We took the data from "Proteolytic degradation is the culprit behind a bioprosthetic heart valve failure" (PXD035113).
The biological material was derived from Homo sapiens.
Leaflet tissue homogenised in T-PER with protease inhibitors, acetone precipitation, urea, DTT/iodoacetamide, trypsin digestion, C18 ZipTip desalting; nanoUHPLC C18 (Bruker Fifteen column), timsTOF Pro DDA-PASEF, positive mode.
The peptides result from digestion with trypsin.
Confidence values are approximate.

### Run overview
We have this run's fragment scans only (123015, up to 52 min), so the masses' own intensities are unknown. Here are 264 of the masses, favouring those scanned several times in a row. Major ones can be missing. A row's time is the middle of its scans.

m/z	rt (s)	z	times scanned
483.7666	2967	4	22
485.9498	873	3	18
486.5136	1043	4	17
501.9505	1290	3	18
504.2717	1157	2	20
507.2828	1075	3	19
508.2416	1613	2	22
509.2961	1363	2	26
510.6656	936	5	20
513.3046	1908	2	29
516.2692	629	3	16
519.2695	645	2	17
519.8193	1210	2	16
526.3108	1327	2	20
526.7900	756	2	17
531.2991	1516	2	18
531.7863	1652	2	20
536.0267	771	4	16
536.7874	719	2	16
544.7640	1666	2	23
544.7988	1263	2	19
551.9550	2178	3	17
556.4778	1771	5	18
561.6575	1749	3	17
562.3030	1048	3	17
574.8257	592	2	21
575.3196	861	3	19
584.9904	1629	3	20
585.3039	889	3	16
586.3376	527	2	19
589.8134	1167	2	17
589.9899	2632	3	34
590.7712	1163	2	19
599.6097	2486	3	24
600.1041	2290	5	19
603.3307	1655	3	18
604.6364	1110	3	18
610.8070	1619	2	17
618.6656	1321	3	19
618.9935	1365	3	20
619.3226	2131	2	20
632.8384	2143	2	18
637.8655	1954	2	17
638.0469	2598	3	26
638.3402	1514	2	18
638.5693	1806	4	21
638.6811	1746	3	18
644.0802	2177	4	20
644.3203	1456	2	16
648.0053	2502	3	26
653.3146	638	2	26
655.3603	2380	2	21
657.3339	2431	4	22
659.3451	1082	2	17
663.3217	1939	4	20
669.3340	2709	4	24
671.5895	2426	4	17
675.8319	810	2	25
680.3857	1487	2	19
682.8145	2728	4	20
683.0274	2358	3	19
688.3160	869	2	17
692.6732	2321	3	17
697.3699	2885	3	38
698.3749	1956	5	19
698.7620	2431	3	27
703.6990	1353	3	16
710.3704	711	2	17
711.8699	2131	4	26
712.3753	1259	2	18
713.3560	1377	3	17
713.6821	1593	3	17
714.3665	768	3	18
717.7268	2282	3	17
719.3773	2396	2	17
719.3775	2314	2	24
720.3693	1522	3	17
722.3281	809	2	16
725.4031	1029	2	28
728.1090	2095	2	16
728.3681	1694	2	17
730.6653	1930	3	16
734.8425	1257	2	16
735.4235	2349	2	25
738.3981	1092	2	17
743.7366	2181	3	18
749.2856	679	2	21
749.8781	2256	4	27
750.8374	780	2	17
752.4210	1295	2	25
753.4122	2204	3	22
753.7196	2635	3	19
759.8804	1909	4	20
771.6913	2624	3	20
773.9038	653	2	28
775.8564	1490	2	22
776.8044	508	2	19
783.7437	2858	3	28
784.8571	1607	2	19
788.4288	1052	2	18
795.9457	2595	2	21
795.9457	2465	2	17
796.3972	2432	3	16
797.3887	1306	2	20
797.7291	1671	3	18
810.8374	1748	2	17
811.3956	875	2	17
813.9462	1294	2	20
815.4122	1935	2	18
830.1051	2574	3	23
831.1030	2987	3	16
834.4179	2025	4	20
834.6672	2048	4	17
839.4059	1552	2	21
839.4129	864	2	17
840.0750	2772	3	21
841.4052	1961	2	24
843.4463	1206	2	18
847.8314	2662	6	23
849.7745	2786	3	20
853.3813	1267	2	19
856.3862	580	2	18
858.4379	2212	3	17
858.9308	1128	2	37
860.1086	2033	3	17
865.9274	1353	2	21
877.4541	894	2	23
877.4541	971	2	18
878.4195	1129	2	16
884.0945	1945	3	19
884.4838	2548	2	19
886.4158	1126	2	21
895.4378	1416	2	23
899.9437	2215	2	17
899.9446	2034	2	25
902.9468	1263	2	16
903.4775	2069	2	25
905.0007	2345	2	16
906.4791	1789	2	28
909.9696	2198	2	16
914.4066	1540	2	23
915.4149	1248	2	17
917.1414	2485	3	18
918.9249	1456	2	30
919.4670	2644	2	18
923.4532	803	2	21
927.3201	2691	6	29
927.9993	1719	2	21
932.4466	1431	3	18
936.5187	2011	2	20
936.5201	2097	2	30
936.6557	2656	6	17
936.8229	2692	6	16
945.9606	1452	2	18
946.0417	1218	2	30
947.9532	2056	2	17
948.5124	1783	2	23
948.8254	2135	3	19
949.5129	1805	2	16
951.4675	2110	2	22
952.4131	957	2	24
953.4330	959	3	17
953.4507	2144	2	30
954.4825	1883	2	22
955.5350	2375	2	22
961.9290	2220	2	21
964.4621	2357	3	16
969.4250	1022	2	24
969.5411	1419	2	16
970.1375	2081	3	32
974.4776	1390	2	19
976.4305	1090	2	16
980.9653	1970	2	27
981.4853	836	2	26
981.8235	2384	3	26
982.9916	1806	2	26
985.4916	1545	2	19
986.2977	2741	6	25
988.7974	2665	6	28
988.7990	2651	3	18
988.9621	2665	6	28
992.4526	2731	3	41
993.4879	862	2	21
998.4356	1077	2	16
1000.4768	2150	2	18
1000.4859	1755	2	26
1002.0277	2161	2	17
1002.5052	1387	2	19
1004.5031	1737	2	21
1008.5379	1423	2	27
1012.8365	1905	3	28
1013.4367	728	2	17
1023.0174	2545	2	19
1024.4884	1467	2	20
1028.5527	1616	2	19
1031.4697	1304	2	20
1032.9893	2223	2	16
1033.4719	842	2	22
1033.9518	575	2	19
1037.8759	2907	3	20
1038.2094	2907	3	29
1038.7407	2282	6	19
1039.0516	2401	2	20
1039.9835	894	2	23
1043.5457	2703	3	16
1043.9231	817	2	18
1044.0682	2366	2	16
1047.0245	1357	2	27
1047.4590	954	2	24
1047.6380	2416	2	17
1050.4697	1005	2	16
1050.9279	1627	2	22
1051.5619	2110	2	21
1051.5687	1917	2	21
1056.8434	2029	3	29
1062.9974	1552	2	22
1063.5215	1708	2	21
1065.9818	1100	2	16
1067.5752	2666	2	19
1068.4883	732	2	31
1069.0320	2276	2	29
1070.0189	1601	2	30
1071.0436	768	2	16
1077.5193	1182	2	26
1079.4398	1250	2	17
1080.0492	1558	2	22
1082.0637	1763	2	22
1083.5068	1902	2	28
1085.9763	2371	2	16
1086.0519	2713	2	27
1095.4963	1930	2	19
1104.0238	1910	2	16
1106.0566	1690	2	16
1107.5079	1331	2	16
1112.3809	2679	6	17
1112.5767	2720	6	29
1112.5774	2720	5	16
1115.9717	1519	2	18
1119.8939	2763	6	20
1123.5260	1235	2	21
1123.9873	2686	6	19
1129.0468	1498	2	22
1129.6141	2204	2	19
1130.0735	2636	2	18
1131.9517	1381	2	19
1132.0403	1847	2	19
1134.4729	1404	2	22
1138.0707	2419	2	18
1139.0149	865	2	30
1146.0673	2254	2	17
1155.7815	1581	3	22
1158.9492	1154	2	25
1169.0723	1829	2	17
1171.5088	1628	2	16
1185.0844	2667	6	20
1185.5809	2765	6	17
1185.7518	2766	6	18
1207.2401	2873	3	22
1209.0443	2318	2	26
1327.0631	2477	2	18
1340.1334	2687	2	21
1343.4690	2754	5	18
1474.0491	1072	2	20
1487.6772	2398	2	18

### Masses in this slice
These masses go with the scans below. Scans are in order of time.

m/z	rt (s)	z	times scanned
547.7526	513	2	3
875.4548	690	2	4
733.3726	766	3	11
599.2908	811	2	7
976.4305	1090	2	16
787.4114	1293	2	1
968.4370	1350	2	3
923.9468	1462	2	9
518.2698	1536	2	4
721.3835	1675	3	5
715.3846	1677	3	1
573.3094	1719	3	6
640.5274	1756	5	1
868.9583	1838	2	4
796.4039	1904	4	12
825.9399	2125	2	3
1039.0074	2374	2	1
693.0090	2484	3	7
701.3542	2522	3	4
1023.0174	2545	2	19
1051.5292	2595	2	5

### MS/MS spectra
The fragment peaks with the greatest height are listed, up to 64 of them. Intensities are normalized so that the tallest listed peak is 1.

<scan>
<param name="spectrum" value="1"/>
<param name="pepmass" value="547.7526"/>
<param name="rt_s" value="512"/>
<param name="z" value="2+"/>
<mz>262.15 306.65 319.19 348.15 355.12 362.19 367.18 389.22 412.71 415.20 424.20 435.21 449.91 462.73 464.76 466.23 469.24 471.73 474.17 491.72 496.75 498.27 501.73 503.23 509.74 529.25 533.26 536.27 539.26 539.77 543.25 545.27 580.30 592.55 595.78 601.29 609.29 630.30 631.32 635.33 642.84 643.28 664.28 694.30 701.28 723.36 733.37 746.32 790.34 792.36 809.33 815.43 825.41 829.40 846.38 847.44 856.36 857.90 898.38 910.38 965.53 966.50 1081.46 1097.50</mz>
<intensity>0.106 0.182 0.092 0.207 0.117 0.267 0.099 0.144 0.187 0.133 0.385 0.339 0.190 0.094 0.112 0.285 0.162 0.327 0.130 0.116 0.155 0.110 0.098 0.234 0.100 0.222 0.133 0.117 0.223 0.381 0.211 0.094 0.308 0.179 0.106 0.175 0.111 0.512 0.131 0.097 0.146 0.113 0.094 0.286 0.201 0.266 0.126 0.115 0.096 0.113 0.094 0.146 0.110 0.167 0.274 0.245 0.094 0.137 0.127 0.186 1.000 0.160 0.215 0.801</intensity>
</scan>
Top hit: ALTDM(+15.99)PQM(+15.99)R
Probability correct: 0.30
Could also be: ALTDM(+15.99)P(+15.99)QMR (prob. 0.05)
The doubt is over which residue is modified.
Peak identities under the best match:
ion	m/z
y8-H2O++	503.23
y4-H2O+	529.25
y5-CH4SO+	630.30
y5+	694.30
y6+	809.33
y7-CH4SO+	846.38
y7+	910.38

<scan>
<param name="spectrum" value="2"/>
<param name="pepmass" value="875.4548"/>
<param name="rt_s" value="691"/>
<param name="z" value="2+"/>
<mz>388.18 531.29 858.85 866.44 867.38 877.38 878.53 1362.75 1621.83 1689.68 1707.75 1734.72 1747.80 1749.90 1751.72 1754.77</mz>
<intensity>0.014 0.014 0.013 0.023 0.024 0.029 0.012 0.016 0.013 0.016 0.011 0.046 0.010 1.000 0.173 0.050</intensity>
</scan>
Top hit: SGKDPNHFRPAGLPEK
Probability correct: 0.60
Peak identities:
ion	m/z
b4+	388.18
parent-H2O++	866.44
y12+	1362.75
parent+	1749.90

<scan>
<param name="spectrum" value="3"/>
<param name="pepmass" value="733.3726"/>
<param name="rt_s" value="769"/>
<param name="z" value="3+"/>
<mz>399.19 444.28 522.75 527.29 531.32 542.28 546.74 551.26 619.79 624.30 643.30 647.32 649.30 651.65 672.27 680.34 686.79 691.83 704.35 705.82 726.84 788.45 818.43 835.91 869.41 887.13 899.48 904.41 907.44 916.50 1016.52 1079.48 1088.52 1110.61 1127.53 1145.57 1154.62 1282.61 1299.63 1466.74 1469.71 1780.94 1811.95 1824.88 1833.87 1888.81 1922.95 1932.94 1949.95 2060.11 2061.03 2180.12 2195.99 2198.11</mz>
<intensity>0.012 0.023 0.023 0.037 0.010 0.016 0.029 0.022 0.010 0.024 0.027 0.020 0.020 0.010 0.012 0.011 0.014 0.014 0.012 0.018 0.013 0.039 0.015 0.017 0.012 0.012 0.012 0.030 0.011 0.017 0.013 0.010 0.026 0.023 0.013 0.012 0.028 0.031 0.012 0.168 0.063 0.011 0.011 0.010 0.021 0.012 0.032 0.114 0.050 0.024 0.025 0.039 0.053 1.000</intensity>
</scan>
Top hit: HKVYAC(+57.02)E(+57.02)VTHQGLSSPVTK
Probability correct: 0.65
Peak identities:
ion	m/z
y4+	444.28
b8++	522.75
y10++	527.29
y5+	531.32
b11++	705.82
y8+	788.45
y15++	835.91
b15-NH3++	869.41
y9-NH3+	899.48
y9+	916.50
b9-H2O+	1127.53
y11+	1154.62
b10+	1282.61
y16+	1833.87
y17+	1932.94
y18+	2061.03
parent+	2198.11

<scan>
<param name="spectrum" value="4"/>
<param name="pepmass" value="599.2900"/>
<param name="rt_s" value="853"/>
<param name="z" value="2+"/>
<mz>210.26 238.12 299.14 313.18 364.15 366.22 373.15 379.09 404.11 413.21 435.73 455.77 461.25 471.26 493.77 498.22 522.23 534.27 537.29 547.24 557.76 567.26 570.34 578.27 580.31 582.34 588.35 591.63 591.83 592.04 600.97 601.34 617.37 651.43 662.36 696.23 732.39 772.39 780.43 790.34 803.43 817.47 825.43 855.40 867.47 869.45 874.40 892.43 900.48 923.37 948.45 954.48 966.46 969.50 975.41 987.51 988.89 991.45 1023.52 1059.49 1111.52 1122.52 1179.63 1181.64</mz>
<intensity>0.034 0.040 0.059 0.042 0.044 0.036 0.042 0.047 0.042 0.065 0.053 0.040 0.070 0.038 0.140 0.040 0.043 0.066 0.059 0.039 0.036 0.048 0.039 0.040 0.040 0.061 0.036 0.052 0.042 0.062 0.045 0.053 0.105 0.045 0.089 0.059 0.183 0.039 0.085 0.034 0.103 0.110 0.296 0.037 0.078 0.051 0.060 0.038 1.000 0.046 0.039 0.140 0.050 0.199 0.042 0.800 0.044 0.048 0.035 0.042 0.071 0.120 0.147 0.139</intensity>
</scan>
Top hit: (+57.02)-WEYC(+57.02)NLKK
Probability correct: 0.40
Peak identities:
ion	m/z
b2+	373.15
y6++	413.21
y5+	662.36
b4+	696.23
y6+	825.43
b6+	923.37
y7+	954.48

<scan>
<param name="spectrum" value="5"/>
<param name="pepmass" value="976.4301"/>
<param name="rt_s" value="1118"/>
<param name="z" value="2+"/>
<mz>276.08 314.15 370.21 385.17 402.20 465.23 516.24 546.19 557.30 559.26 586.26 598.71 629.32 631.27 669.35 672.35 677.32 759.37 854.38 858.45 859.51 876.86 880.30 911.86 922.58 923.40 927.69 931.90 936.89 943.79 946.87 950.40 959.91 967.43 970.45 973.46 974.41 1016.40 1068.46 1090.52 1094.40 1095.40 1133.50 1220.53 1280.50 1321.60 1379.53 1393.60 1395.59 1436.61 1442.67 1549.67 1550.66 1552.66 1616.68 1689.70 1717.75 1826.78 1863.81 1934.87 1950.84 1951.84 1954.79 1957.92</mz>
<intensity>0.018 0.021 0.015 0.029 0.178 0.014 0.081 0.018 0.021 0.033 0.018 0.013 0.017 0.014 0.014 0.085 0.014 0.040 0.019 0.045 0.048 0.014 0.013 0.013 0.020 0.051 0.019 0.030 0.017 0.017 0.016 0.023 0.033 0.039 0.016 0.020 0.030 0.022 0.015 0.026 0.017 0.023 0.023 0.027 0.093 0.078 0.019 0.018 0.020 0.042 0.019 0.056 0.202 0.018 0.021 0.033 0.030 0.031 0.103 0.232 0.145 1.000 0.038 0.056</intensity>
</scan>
Top hit: no confident match

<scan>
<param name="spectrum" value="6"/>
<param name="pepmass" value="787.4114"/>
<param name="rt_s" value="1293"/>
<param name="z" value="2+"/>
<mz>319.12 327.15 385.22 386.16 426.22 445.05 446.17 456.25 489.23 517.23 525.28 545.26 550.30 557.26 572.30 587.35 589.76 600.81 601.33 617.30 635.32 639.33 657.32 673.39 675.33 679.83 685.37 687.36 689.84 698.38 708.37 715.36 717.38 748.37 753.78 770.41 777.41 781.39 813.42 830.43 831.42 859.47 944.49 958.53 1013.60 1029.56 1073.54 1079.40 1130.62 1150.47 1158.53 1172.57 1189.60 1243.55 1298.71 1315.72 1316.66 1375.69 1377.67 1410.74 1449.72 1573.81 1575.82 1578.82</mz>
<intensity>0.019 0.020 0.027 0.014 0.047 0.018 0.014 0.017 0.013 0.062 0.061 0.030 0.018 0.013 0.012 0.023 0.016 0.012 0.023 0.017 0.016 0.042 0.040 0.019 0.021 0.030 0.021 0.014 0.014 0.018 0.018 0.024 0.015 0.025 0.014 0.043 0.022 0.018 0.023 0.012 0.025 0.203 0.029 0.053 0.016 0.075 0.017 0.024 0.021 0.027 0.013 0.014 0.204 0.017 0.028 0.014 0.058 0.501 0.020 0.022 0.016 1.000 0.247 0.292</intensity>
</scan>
Top hit: VVWC(+57.02)AVGEQELRK
Probability correct: 0.99
Peak identities:
ion	m/z
b3+	385.22
b4+	545.26
y5+	673.39
y11-NH3++	679.83
b6+	715.36
y7+	859.47
y8+	958.53
y9+	1029.56
b10+	1158.53
y10-NH3+	1172.57
y10+	1189.60
y11+	1375.69
parent+	1573.81

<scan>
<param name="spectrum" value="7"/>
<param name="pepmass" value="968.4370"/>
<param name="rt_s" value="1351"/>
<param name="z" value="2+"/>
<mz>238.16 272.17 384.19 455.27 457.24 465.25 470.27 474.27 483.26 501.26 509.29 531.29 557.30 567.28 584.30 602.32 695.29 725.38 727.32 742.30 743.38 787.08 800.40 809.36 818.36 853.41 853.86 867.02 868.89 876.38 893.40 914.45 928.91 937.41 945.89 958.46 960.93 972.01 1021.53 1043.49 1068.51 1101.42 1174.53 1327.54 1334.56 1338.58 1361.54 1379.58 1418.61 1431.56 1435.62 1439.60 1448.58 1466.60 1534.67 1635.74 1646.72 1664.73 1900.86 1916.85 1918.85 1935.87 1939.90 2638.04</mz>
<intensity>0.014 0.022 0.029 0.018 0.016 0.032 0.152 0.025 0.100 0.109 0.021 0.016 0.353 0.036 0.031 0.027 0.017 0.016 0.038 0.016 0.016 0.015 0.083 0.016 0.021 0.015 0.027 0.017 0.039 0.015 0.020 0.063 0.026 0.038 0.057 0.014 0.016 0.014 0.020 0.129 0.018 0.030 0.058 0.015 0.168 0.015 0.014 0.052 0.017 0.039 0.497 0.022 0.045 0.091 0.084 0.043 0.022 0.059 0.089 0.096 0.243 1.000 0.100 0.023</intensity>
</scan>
Top hit: AQTTVTC(+57.02)MENGWSPTPR
Probability correct: 0.99
Peak identities:
ion	m/z
y2+	272.17
b4-H2O+	384.19
y4+	470.27
b5-H2O+	483.26
b5+	501.26
y5+	557.30
b6-H2O+	584.30
b6+	602.32
y6-H2O+	725.38
y6+	743.38
y7+	800.40
y14-H2O++	809.36
y14++	818.36
y15++	868.89
b8+	893.40
y8+	914.45
y9+	1043.49
y10+	1174.53
y11+	1334.56
b12-H2O+	1361.54
b12+	1379.58
y12+	1435.62
b13-H2O+	1448.58
b13+	1466.60
y13+	1534.67
y14+	1635.74
b15-H2O+	1646.72
b15+	1664.73
parent+	1935.87

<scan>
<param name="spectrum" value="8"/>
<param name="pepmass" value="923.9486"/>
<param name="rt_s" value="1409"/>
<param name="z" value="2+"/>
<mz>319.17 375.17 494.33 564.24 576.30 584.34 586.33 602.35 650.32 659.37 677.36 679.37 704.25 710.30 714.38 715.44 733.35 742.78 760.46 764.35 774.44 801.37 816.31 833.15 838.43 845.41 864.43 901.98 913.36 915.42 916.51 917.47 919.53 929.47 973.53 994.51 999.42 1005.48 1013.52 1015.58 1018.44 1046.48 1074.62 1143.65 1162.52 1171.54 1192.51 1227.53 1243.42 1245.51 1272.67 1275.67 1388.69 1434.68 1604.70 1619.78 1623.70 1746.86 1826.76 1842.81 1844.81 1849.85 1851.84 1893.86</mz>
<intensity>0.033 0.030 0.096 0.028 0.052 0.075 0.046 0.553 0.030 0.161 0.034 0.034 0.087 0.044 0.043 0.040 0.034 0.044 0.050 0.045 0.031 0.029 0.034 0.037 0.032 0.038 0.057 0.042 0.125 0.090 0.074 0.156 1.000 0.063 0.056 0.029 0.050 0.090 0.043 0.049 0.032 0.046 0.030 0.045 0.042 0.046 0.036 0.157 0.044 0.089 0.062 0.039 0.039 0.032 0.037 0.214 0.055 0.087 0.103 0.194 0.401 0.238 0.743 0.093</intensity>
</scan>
Top hit: (+57.02)-DIC(+57.02)EEQVNSLPGSITK
Probability correct: 0.20
Could also be: D(+57.02)IC(+57.02)EEQVNSLPGSITK (prob. 0.10); DIC(+57.02)E(+57.02)EQVNSLPGSITK (prob. 0.05)
The doubt is over which residue is modified.
Peak identities under the best match:
ion	m/z
y6-H2O+	584.34
y6+	602.35
b5+	704.25
y7+	715.44
b7-H2O+	913.36
parent-NH3++	915.42
y9+	916.51
y10+	1015.58
y11+	1143.65
b10-H2O+	1227.53
y12+	1272.67

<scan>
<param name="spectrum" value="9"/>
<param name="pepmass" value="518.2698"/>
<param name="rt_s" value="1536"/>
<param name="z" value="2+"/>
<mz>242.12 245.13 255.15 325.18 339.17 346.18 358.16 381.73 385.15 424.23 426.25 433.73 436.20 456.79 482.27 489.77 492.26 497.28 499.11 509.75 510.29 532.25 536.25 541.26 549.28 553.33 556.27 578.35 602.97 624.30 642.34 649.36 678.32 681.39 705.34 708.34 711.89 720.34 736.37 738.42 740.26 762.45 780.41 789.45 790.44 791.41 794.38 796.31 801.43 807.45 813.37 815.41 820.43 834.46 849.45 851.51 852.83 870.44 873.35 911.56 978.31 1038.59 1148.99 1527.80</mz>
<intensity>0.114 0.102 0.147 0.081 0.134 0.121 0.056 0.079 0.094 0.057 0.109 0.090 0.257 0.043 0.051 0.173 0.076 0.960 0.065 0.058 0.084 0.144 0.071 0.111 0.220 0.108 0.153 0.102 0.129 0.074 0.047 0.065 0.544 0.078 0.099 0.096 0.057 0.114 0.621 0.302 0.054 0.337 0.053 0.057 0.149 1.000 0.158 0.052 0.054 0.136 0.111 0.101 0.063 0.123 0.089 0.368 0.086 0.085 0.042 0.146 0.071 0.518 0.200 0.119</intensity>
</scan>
Top hit: MILEIC(+57.02)TR
Probability correct: 0.98
Peak identities:
ion	m/z
b2+	245.13
y3+	436.20
parent-NH3++	509.75
y4-NH3+	532.25
y4+	549.28
y5+	678.32
y6+	791.41

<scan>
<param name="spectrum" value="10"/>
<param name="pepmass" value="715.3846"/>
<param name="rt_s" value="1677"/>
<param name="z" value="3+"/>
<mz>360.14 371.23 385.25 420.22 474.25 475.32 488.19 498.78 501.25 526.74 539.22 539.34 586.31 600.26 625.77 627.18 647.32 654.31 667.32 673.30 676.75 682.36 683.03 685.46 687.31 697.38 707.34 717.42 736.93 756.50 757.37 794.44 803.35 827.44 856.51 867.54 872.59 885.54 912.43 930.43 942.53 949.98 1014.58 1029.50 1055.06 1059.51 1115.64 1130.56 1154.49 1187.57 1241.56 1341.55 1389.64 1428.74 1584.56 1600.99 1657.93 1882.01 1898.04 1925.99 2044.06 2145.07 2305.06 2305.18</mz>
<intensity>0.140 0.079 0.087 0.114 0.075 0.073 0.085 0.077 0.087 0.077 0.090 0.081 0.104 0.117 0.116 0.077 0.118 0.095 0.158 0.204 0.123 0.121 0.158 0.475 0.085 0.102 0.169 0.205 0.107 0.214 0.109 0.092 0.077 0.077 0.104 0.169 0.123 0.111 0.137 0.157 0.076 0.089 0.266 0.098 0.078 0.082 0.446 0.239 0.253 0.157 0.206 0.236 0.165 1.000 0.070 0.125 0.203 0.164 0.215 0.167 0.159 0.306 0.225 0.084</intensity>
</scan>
Top hit: VFS(-18.01)NGADLSGVTEEAPLKLSK
Probability correct: 0.15
Could also be: VFSNGAD(-18.01)LSGVTEEAPLKLSK (prob. 0.15)
The doubt is over which residue is modified.
Peak identities under the best match:
ion	m/z
y4+	475.32
y9-H2O++	498.78
b7+	673.30
y20+++	682.36
y6+	685.46
y7+	756.50
y8-H2O+	867.54
y8+	885.54
b10-H2O+	912.43
b10+	930.43
y9+	1014.58
b11+	1029.50
y10+	1115.64
b12+	1130.56
b13-H2O+	1241.56

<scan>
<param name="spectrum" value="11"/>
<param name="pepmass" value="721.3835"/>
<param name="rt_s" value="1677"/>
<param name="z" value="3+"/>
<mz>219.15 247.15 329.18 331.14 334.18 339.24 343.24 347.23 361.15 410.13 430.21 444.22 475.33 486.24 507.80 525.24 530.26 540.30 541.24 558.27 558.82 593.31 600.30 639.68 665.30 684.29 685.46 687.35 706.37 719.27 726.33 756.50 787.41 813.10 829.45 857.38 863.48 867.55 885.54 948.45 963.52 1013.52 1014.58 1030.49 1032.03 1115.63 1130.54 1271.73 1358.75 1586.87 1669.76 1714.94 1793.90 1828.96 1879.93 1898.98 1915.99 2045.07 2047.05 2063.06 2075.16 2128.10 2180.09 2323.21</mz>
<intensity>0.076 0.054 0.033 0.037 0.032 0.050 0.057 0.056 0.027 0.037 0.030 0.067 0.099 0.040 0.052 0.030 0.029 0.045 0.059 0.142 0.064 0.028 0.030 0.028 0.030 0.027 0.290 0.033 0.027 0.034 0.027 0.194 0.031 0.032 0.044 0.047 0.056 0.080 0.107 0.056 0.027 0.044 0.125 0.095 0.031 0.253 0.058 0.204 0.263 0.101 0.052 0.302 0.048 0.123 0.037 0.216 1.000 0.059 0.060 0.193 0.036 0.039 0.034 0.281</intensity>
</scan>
Top hit: VFSNGADLSGVTEEAPLKLSK
Probability correct: 0.99
Peak identities:
ion	m/z
a2+	219.15
b2+	247.15
int. PLK	339.24
y6++	343.24
y3+	347.23
b4-H2O+	430.21
y4+	475.33
y9++	507.80
b6-H2O+	558.27
y6+	685.46
y7+	756.50
y16++	829.45
y8-H2O+	867.55
y8+	885.54
b10+	948.45
y9+	1014.58
b11-NH3+	1030.49
y20++	1032.03
y10+	1115.63
b12-H2O+	1130.54
y12+	1271.73
y13+	1358.75
y15+	1586.87
y17+	1714.94
y18+	1828.96
y19-NH3+	1898.98
y19+	1915.99
y20-H2O+	2045.07
y20+	2063.06

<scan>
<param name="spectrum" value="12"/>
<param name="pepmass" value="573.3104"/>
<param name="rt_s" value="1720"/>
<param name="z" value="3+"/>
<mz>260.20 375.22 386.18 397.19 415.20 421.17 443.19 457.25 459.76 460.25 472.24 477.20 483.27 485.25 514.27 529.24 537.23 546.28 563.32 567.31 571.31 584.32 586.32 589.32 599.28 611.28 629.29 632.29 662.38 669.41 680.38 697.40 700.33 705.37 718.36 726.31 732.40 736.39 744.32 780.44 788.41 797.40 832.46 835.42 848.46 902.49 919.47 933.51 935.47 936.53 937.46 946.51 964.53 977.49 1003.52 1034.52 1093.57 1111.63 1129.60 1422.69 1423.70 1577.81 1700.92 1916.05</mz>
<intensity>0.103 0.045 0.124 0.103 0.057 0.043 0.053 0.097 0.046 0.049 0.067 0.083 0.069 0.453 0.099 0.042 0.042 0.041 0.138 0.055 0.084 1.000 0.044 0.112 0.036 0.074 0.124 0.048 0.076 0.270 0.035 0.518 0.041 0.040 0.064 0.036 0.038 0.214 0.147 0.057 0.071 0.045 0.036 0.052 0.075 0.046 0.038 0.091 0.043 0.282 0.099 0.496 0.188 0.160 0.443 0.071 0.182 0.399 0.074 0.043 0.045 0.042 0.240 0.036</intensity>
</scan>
Top hit: NRDVVLT(-18.01)TTFVDDIK
Probability correct: 0.40
Could also be: NRDVVLTT(-18.01)TFVDDIK (prob. 0.25); NRDVVLTTT(-18.01)FVDDIK (prob. 0.25)
The doubt is over which residue is modified.
Peak identities under the best match:
ion	m/z
y2+	260.20
y3+	375.22
b3+	386.18
y4-H2O+	472.24
int. FVDD	477.20
b4+	485.25
parent-H2O+++	567.31
y5-H2O+	571.31
b5+	584.32
y5+	589.32
a6+	669.41
b6-NH3+	680.38
b6+	697.40
y6-H2O+	718.36
y6+	736.39
b7+	780.44
b9-H2O+	964.53
y9-H2O+	1003.52
b10+	1129.60

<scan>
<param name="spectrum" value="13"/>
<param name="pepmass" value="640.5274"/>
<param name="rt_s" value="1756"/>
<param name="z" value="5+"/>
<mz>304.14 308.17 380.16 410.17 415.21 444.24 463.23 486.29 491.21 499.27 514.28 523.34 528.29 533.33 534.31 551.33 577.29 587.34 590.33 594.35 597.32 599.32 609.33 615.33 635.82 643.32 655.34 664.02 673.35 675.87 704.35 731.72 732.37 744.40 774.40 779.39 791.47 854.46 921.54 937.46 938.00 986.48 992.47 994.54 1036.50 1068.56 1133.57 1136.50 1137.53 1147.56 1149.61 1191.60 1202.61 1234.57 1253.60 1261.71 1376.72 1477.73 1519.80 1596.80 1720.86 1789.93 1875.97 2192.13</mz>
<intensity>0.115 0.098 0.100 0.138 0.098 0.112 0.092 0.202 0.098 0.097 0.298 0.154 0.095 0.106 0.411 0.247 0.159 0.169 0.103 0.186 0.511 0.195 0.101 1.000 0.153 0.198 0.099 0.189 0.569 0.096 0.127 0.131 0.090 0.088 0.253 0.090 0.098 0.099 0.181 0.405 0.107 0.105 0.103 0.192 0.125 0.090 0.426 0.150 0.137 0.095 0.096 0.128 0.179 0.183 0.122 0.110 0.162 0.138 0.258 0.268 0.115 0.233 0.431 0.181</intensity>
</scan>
Top hit: RM(+15.99)PITYDNGFLFIHTDKPVYTPDQSVK
Probability correct: 0.90
Peak identities:
ion	m/z
b2+	304.14
b5++	308.17
y4-NH3+	444.24
a4+	486.29
int. FIHT	499.27
b4+	514.28
b5-CH4SO+	551.33
b5-H2O+	597.32
b5+	615.33
y6-H2O+	655.34
y6+	673.35
y7+	774.40
y8+	937.46
y16++	938.00
y17++	994.54
y10+	1133.57
b10-CH4SO+	1147.56
y21-NH3++	1202.61
y12+	1376.72
y13+	1477.73
y14-H2O+	1596.80
y19+	2192.13

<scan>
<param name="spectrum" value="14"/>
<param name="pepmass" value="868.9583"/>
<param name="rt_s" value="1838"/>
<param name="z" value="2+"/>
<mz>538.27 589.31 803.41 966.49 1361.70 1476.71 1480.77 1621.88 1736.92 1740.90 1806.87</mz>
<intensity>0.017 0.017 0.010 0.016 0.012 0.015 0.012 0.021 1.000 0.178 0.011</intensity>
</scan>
Top hit: unassigned

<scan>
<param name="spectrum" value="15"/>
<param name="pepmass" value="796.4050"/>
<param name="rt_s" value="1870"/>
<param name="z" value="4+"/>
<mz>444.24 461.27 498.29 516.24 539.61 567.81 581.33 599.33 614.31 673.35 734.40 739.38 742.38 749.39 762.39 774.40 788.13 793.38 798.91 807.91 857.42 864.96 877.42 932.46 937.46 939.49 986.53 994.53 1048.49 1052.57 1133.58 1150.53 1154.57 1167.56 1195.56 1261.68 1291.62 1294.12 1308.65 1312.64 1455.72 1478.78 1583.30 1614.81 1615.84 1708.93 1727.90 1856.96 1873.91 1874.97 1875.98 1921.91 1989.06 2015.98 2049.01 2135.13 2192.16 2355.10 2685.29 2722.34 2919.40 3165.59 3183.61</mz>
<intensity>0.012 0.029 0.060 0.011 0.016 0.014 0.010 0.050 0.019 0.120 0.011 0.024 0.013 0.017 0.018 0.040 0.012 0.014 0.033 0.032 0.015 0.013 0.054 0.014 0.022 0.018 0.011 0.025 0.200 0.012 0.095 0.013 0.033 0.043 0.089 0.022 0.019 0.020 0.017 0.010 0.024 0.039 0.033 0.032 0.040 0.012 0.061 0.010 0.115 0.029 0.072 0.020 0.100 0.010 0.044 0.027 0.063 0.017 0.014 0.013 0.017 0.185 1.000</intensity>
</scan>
Compared with scan 13, the neutral mass is about 16.01 Da lighter. Recurring here: scan 13's y6+, y7+, y8+, y10+, y17++ and y19+. Moved by the same mass: scan 13's b4+ to 498.29, b5+ to 599.33.
Top hit: RMPITYDNGFLFIHTDKPVYTPDQSVK
Probability correct: 0.99
Peak identities:
ion	m/z
y4-NH3+	444.24
y4+	461.27
b4+	498.29
b9-NH3++	516.24
b5-H2O+	581.33
b5+	599.33
y6+	673.35
a6+	734.40
y13++	739.38
b19+++	749.39
b6+	762.39
y7+	774.40
y14-H2O++	798.91
y14++	807.91
b7+	877.42
y8+	937.46
y17++	994.53
b9+	1048.49
y10+	1133.58
a10+	1167.56
b10+	1195.56
y11+	1261.68
b11-NH3+	1291.62
b11+	1308.65
b12+	1455.72
y14+	1614.81
y15+	1727.90
y16-H2O+	1856.96
y16+	1874.97
b16+	1921.91
y18+	2135.13
y19+	2192.16
y23+	2685.29
b23+	2722.34
b25-H2O+	2919.40

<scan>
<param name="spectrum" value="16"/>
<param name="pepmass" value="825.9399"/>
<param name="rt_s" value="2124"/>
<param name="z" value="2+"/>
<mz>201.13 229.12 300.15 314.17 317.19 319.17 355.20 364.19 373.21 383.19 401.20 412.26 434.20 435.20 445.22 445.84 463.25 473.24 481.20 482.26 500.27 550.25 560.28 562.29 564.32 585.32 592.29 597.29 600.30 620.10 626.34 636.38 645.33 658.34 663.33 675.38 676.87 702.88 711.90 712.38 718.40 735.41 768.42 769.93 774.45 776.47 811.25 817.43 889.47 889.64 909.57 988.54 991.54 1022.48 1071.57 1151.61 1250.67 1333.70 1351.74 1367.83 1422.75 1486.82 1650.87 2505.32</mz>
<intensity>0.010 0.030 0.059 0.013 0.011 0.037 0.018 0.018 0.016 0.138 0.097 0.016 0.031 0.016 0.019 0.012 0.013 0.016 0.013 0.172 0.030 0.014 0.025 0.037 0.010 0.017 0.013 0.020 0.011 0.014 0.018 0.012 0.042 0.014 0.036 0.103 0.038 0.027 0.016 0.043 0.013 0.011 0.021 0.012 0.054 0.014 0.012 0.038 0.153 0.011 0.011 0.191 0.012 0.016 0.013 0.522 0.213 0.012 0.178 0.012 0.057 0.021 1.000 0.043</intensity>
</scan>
Top hit: DLATVYVDVLKDSGR
Probability correct: 0.99
Peak identities:
ion	m/z
a2+	201.13
b2+	229.12
b3+	300.15
int. VDV	314.17
y3+	319.17
int. TVY	364.19
a4+	373.21
b4-H2O+	383.19
b4+	401.20
y4+	434.20
int. TVYV	463.25
b5-H2O+	482.26
b5+	500.27
y5+	562.29
b6-H2O+	645.33
y6-NH3+	658.34
b6+	663.33
y6+	675.38
y13-H2O++	702.88
y14++	768.42
y7+	774.45
parent-NH3++	817.43
y8+	889.47
y9+	988.54
b10-H2O+	1071.57
y10+	1151.61
y11+	1250.67
y12-H2O+	1333.70
y12+	1351.74
y13+	1422.75
parent+	1650.87

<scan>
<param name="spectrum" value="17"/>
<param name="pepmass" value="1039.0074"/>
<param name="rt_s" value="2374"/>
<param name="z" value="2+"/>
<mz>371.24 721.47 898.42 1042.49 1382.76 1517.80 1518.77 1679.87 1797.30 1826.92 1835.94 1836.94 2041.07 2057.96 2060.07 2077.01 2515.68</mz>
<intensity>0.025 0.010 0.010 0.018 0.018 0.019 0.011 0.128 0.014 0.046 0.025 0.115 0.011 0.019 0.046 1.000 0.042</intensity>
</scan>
Top hit: SYFPESW(+31.99)LWEVHLVPR
Probability correct: 0.20
Could also be: SYFPESWLW(+31.99)EVHLVPR (prob. 0.20)
The doubt is over which residue is modified.
Peak identities under the best match:
ion	m/z
y3+	371.24
y13+	1679.87
y14+	1826.92
parent+	2077.01

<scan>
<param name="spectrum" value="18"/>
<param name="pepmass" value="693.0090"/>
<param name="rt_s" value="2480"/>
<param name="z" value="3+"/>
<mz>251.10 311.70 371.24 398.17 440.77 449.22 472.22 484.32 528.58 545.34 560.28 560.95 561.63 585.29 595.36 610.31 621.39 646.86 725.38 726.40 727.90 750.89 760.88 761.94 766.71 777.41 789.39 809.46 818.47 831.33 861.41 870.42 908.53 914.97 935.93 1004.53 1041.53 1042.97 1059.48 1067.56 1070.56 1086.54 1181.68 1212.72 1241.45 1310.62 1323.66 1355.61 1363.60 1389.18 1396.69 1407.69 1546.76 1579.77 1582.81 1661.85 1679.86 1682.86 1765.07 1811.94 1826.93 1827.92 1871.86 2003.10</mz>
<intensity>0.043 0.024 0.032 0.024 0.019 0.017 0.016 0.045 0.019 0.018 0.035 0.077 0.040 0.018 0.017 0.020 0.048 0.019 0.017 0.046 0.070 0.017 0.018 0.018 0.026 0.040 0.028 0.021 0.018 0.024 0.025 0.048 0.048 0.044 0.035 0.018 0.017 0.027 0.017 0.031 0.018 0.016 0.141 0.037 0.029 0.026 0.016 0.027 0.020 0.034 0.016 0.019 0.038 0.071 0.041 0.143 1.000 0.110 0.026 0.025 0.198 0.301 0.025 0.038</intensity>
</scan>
Top hit: SYFPESWLW(+31.99)EVHLVPR
Probability correct: 0.35
Peak identities:
ion	m/z
b2+	251.10
y3+	371.24
b3+	398.17
y4+	484.32
int. LW(+31.99)EV	560.28
y5+	621.39
y8+	1067.56
y12+	1582.81
y13-H2O+	1661.85
y13+	1679.86
y14+	1826.93
y14+ M+1	1827.92

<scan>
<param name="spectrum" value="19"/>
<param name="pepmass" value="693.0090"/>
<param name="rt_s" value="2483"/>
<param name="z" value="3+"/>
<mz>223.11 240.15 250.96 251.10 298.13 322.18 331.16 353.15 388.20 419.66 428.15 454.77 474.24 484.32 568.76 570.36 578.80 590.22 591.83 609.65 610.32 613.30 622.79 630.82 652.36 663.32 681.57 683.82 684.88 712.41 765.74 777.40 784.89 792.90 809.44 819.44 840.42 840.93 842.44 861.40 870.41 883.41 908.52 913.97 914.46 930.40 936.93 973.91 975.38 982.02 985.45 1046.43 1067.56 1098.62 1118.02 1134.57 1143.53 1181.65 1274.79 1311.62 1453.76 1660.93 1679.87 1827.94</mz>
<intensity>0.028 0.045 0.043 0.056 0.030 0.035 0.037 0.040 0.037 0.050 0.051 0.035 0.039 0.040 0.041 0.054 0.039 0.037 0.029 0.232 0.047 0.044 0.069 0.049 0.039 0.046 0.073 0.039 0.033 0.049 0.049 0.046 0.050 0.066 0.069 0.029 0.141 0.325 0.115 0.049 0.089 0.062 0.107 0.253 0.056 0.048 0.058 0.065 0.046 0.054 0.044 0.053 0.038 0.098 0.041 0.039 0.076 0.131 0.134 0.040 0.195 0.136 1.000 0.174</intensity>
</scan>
Top hit: unknown

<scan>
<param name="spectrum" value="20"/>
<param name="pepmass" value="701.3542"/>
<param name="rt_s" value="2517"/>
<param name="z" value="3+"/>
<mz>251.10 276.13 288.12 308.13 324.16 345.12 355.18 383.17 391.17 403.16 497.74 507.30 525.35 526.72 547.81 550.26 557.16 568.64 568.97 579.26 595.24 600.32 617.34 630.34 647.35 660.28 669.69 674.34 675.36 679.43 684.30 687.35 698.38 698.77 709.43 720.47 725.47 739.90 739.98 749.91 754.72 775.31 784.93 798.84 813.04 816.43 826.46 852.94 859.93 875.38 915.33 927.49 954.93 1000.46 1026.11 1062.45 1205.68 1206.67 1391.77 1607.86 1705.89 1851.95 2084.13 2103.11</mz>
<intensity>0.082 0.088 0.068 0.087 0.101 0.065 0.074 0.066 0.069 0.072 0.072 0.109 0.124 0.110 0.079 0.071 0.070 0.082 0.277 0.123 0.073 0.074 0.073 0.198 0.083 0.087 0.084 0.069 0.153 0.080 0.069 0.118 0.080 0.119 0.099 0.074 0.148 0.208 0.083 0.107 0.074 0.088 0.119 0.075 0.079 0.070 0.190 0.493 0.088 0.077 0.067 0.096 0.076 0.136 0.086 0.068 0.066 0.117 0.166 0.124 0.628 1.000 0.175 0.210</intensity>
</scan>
Top hit: no reliable match

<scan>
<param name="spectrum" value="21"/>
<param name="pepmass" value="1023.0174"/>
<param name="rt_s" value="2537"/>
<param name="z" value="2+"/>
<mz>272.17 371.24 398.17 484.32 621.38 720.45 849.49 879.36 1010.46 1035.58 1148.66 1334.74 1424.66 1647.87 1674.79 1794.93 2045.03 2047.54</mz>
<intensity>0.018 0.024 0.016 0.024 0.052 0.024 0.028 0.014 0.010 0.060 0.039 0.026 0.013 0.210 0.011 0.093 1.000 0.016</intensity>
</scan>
Top hit: SYFPESWLWEVHLVPR
Probability correct: 0.99
Peak identities:
ion	m/z
y2+	272.17
y3+	371.24
b3+	398.17
y4+	484.32
y5+	621.38
y6+	720.45
y7+	849.49
b7-H2O+	879.36
b8+	1010.46
y8+	1035.58
y9+	1148.66
y10+	1334.74
b11+	1424.66
y13+	1647.87
b13+	1674.79
y14+	1794.93
parent+	2045.03

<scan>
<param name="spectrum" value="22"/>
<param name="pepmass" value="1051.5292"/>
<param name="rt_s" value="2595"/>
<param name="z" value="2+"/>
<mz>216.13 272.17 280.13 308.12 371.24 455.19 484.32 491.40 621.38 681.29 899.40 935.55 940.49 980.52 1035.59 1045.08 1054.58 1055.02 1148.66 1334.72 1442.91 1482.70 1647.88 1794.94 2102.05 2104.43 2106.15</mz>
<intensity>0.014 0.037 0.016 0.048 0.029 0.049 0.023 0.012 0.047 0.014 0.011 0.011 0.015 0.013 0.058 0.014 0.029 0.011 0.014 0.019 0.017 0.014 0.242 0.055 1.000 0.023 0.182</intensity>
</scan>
Against scan 21, the neutral mass is about 57.02 Da heavier. Recurring here: scan 21's y3+, y4+, y5+, y8+, y9+, y10+, y13+ and y14+. Shifted by that mass: scan 21's b3+ to 455.19.
Top hit: (+57.02)-SYFPESWLWEVHLVPR
Probability correct: 0.70
Peak identities:
ion	m/z
y2+	272.17
a2+	280.13
b2+	308.12
y3+	371.24
b3+	455.19
y4+	484.32
y5+	621.38
b5+	681.29
y8+	1035.59
y9+	1148.66
y10+	1334.72
y13+	1647.88
y14+	1794.94
parent+	2102.05

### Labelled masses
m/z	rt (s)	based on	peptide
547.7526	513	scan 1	ALTDM(+15.99)PQM(+15.99)R (only a guess)
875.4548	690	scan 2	SGKDPNHFRPAGLPEK (uncertain)
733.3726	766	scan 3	HKVYAC(+57.02)E(+57.02)VTHQGLSSPVTK (uncertain)
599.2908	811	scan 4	(+57.02)-WEYC(+57.02)NLKK (only a guess)
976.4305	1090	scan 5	unknown
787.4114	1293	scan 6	VVWC(+57.02)AVGEQELRK
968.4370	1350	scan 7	AQTTVTC(+57.02)MENGWSPTPR
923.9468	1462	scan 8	(+57.02)-DIC(+57.02)EEQVNSLPGSITK (only a guess)
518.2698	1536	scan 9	MILEIC(+57.02)TR
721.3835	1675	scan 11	VFSNGADLSGVTEEAPLKLSK
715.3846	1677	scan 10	VFS(-18.01)NGADLSGVTEEAPLKLSK (only a guess)
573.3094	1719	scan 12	NRDVVLT(-18.01)TTFVDDIK (site uncertain)
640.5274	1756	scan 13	RM(+15.99)PITYDNGFLFIHTDKPVYTPDQSVK
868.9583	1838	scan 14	unknown
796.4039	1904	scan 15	RMPITYDNGFLFIHTDKPVYTPDQSVK
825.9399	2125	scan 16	DLATVYVDVLKDSGR
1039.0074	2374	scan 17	SYFPESW(+31.99)LWEVHLVPR (only a guess)
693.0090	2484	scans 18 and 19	SYFPESWLW(+31.99)EVHLVPR (only a guess)
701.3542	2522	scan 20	unknown
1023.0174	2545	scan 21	SYFPESWLWEVHLVPR
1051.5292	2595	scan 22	(+57.02)-SYFPESWLWEVHLVPR (uncertain)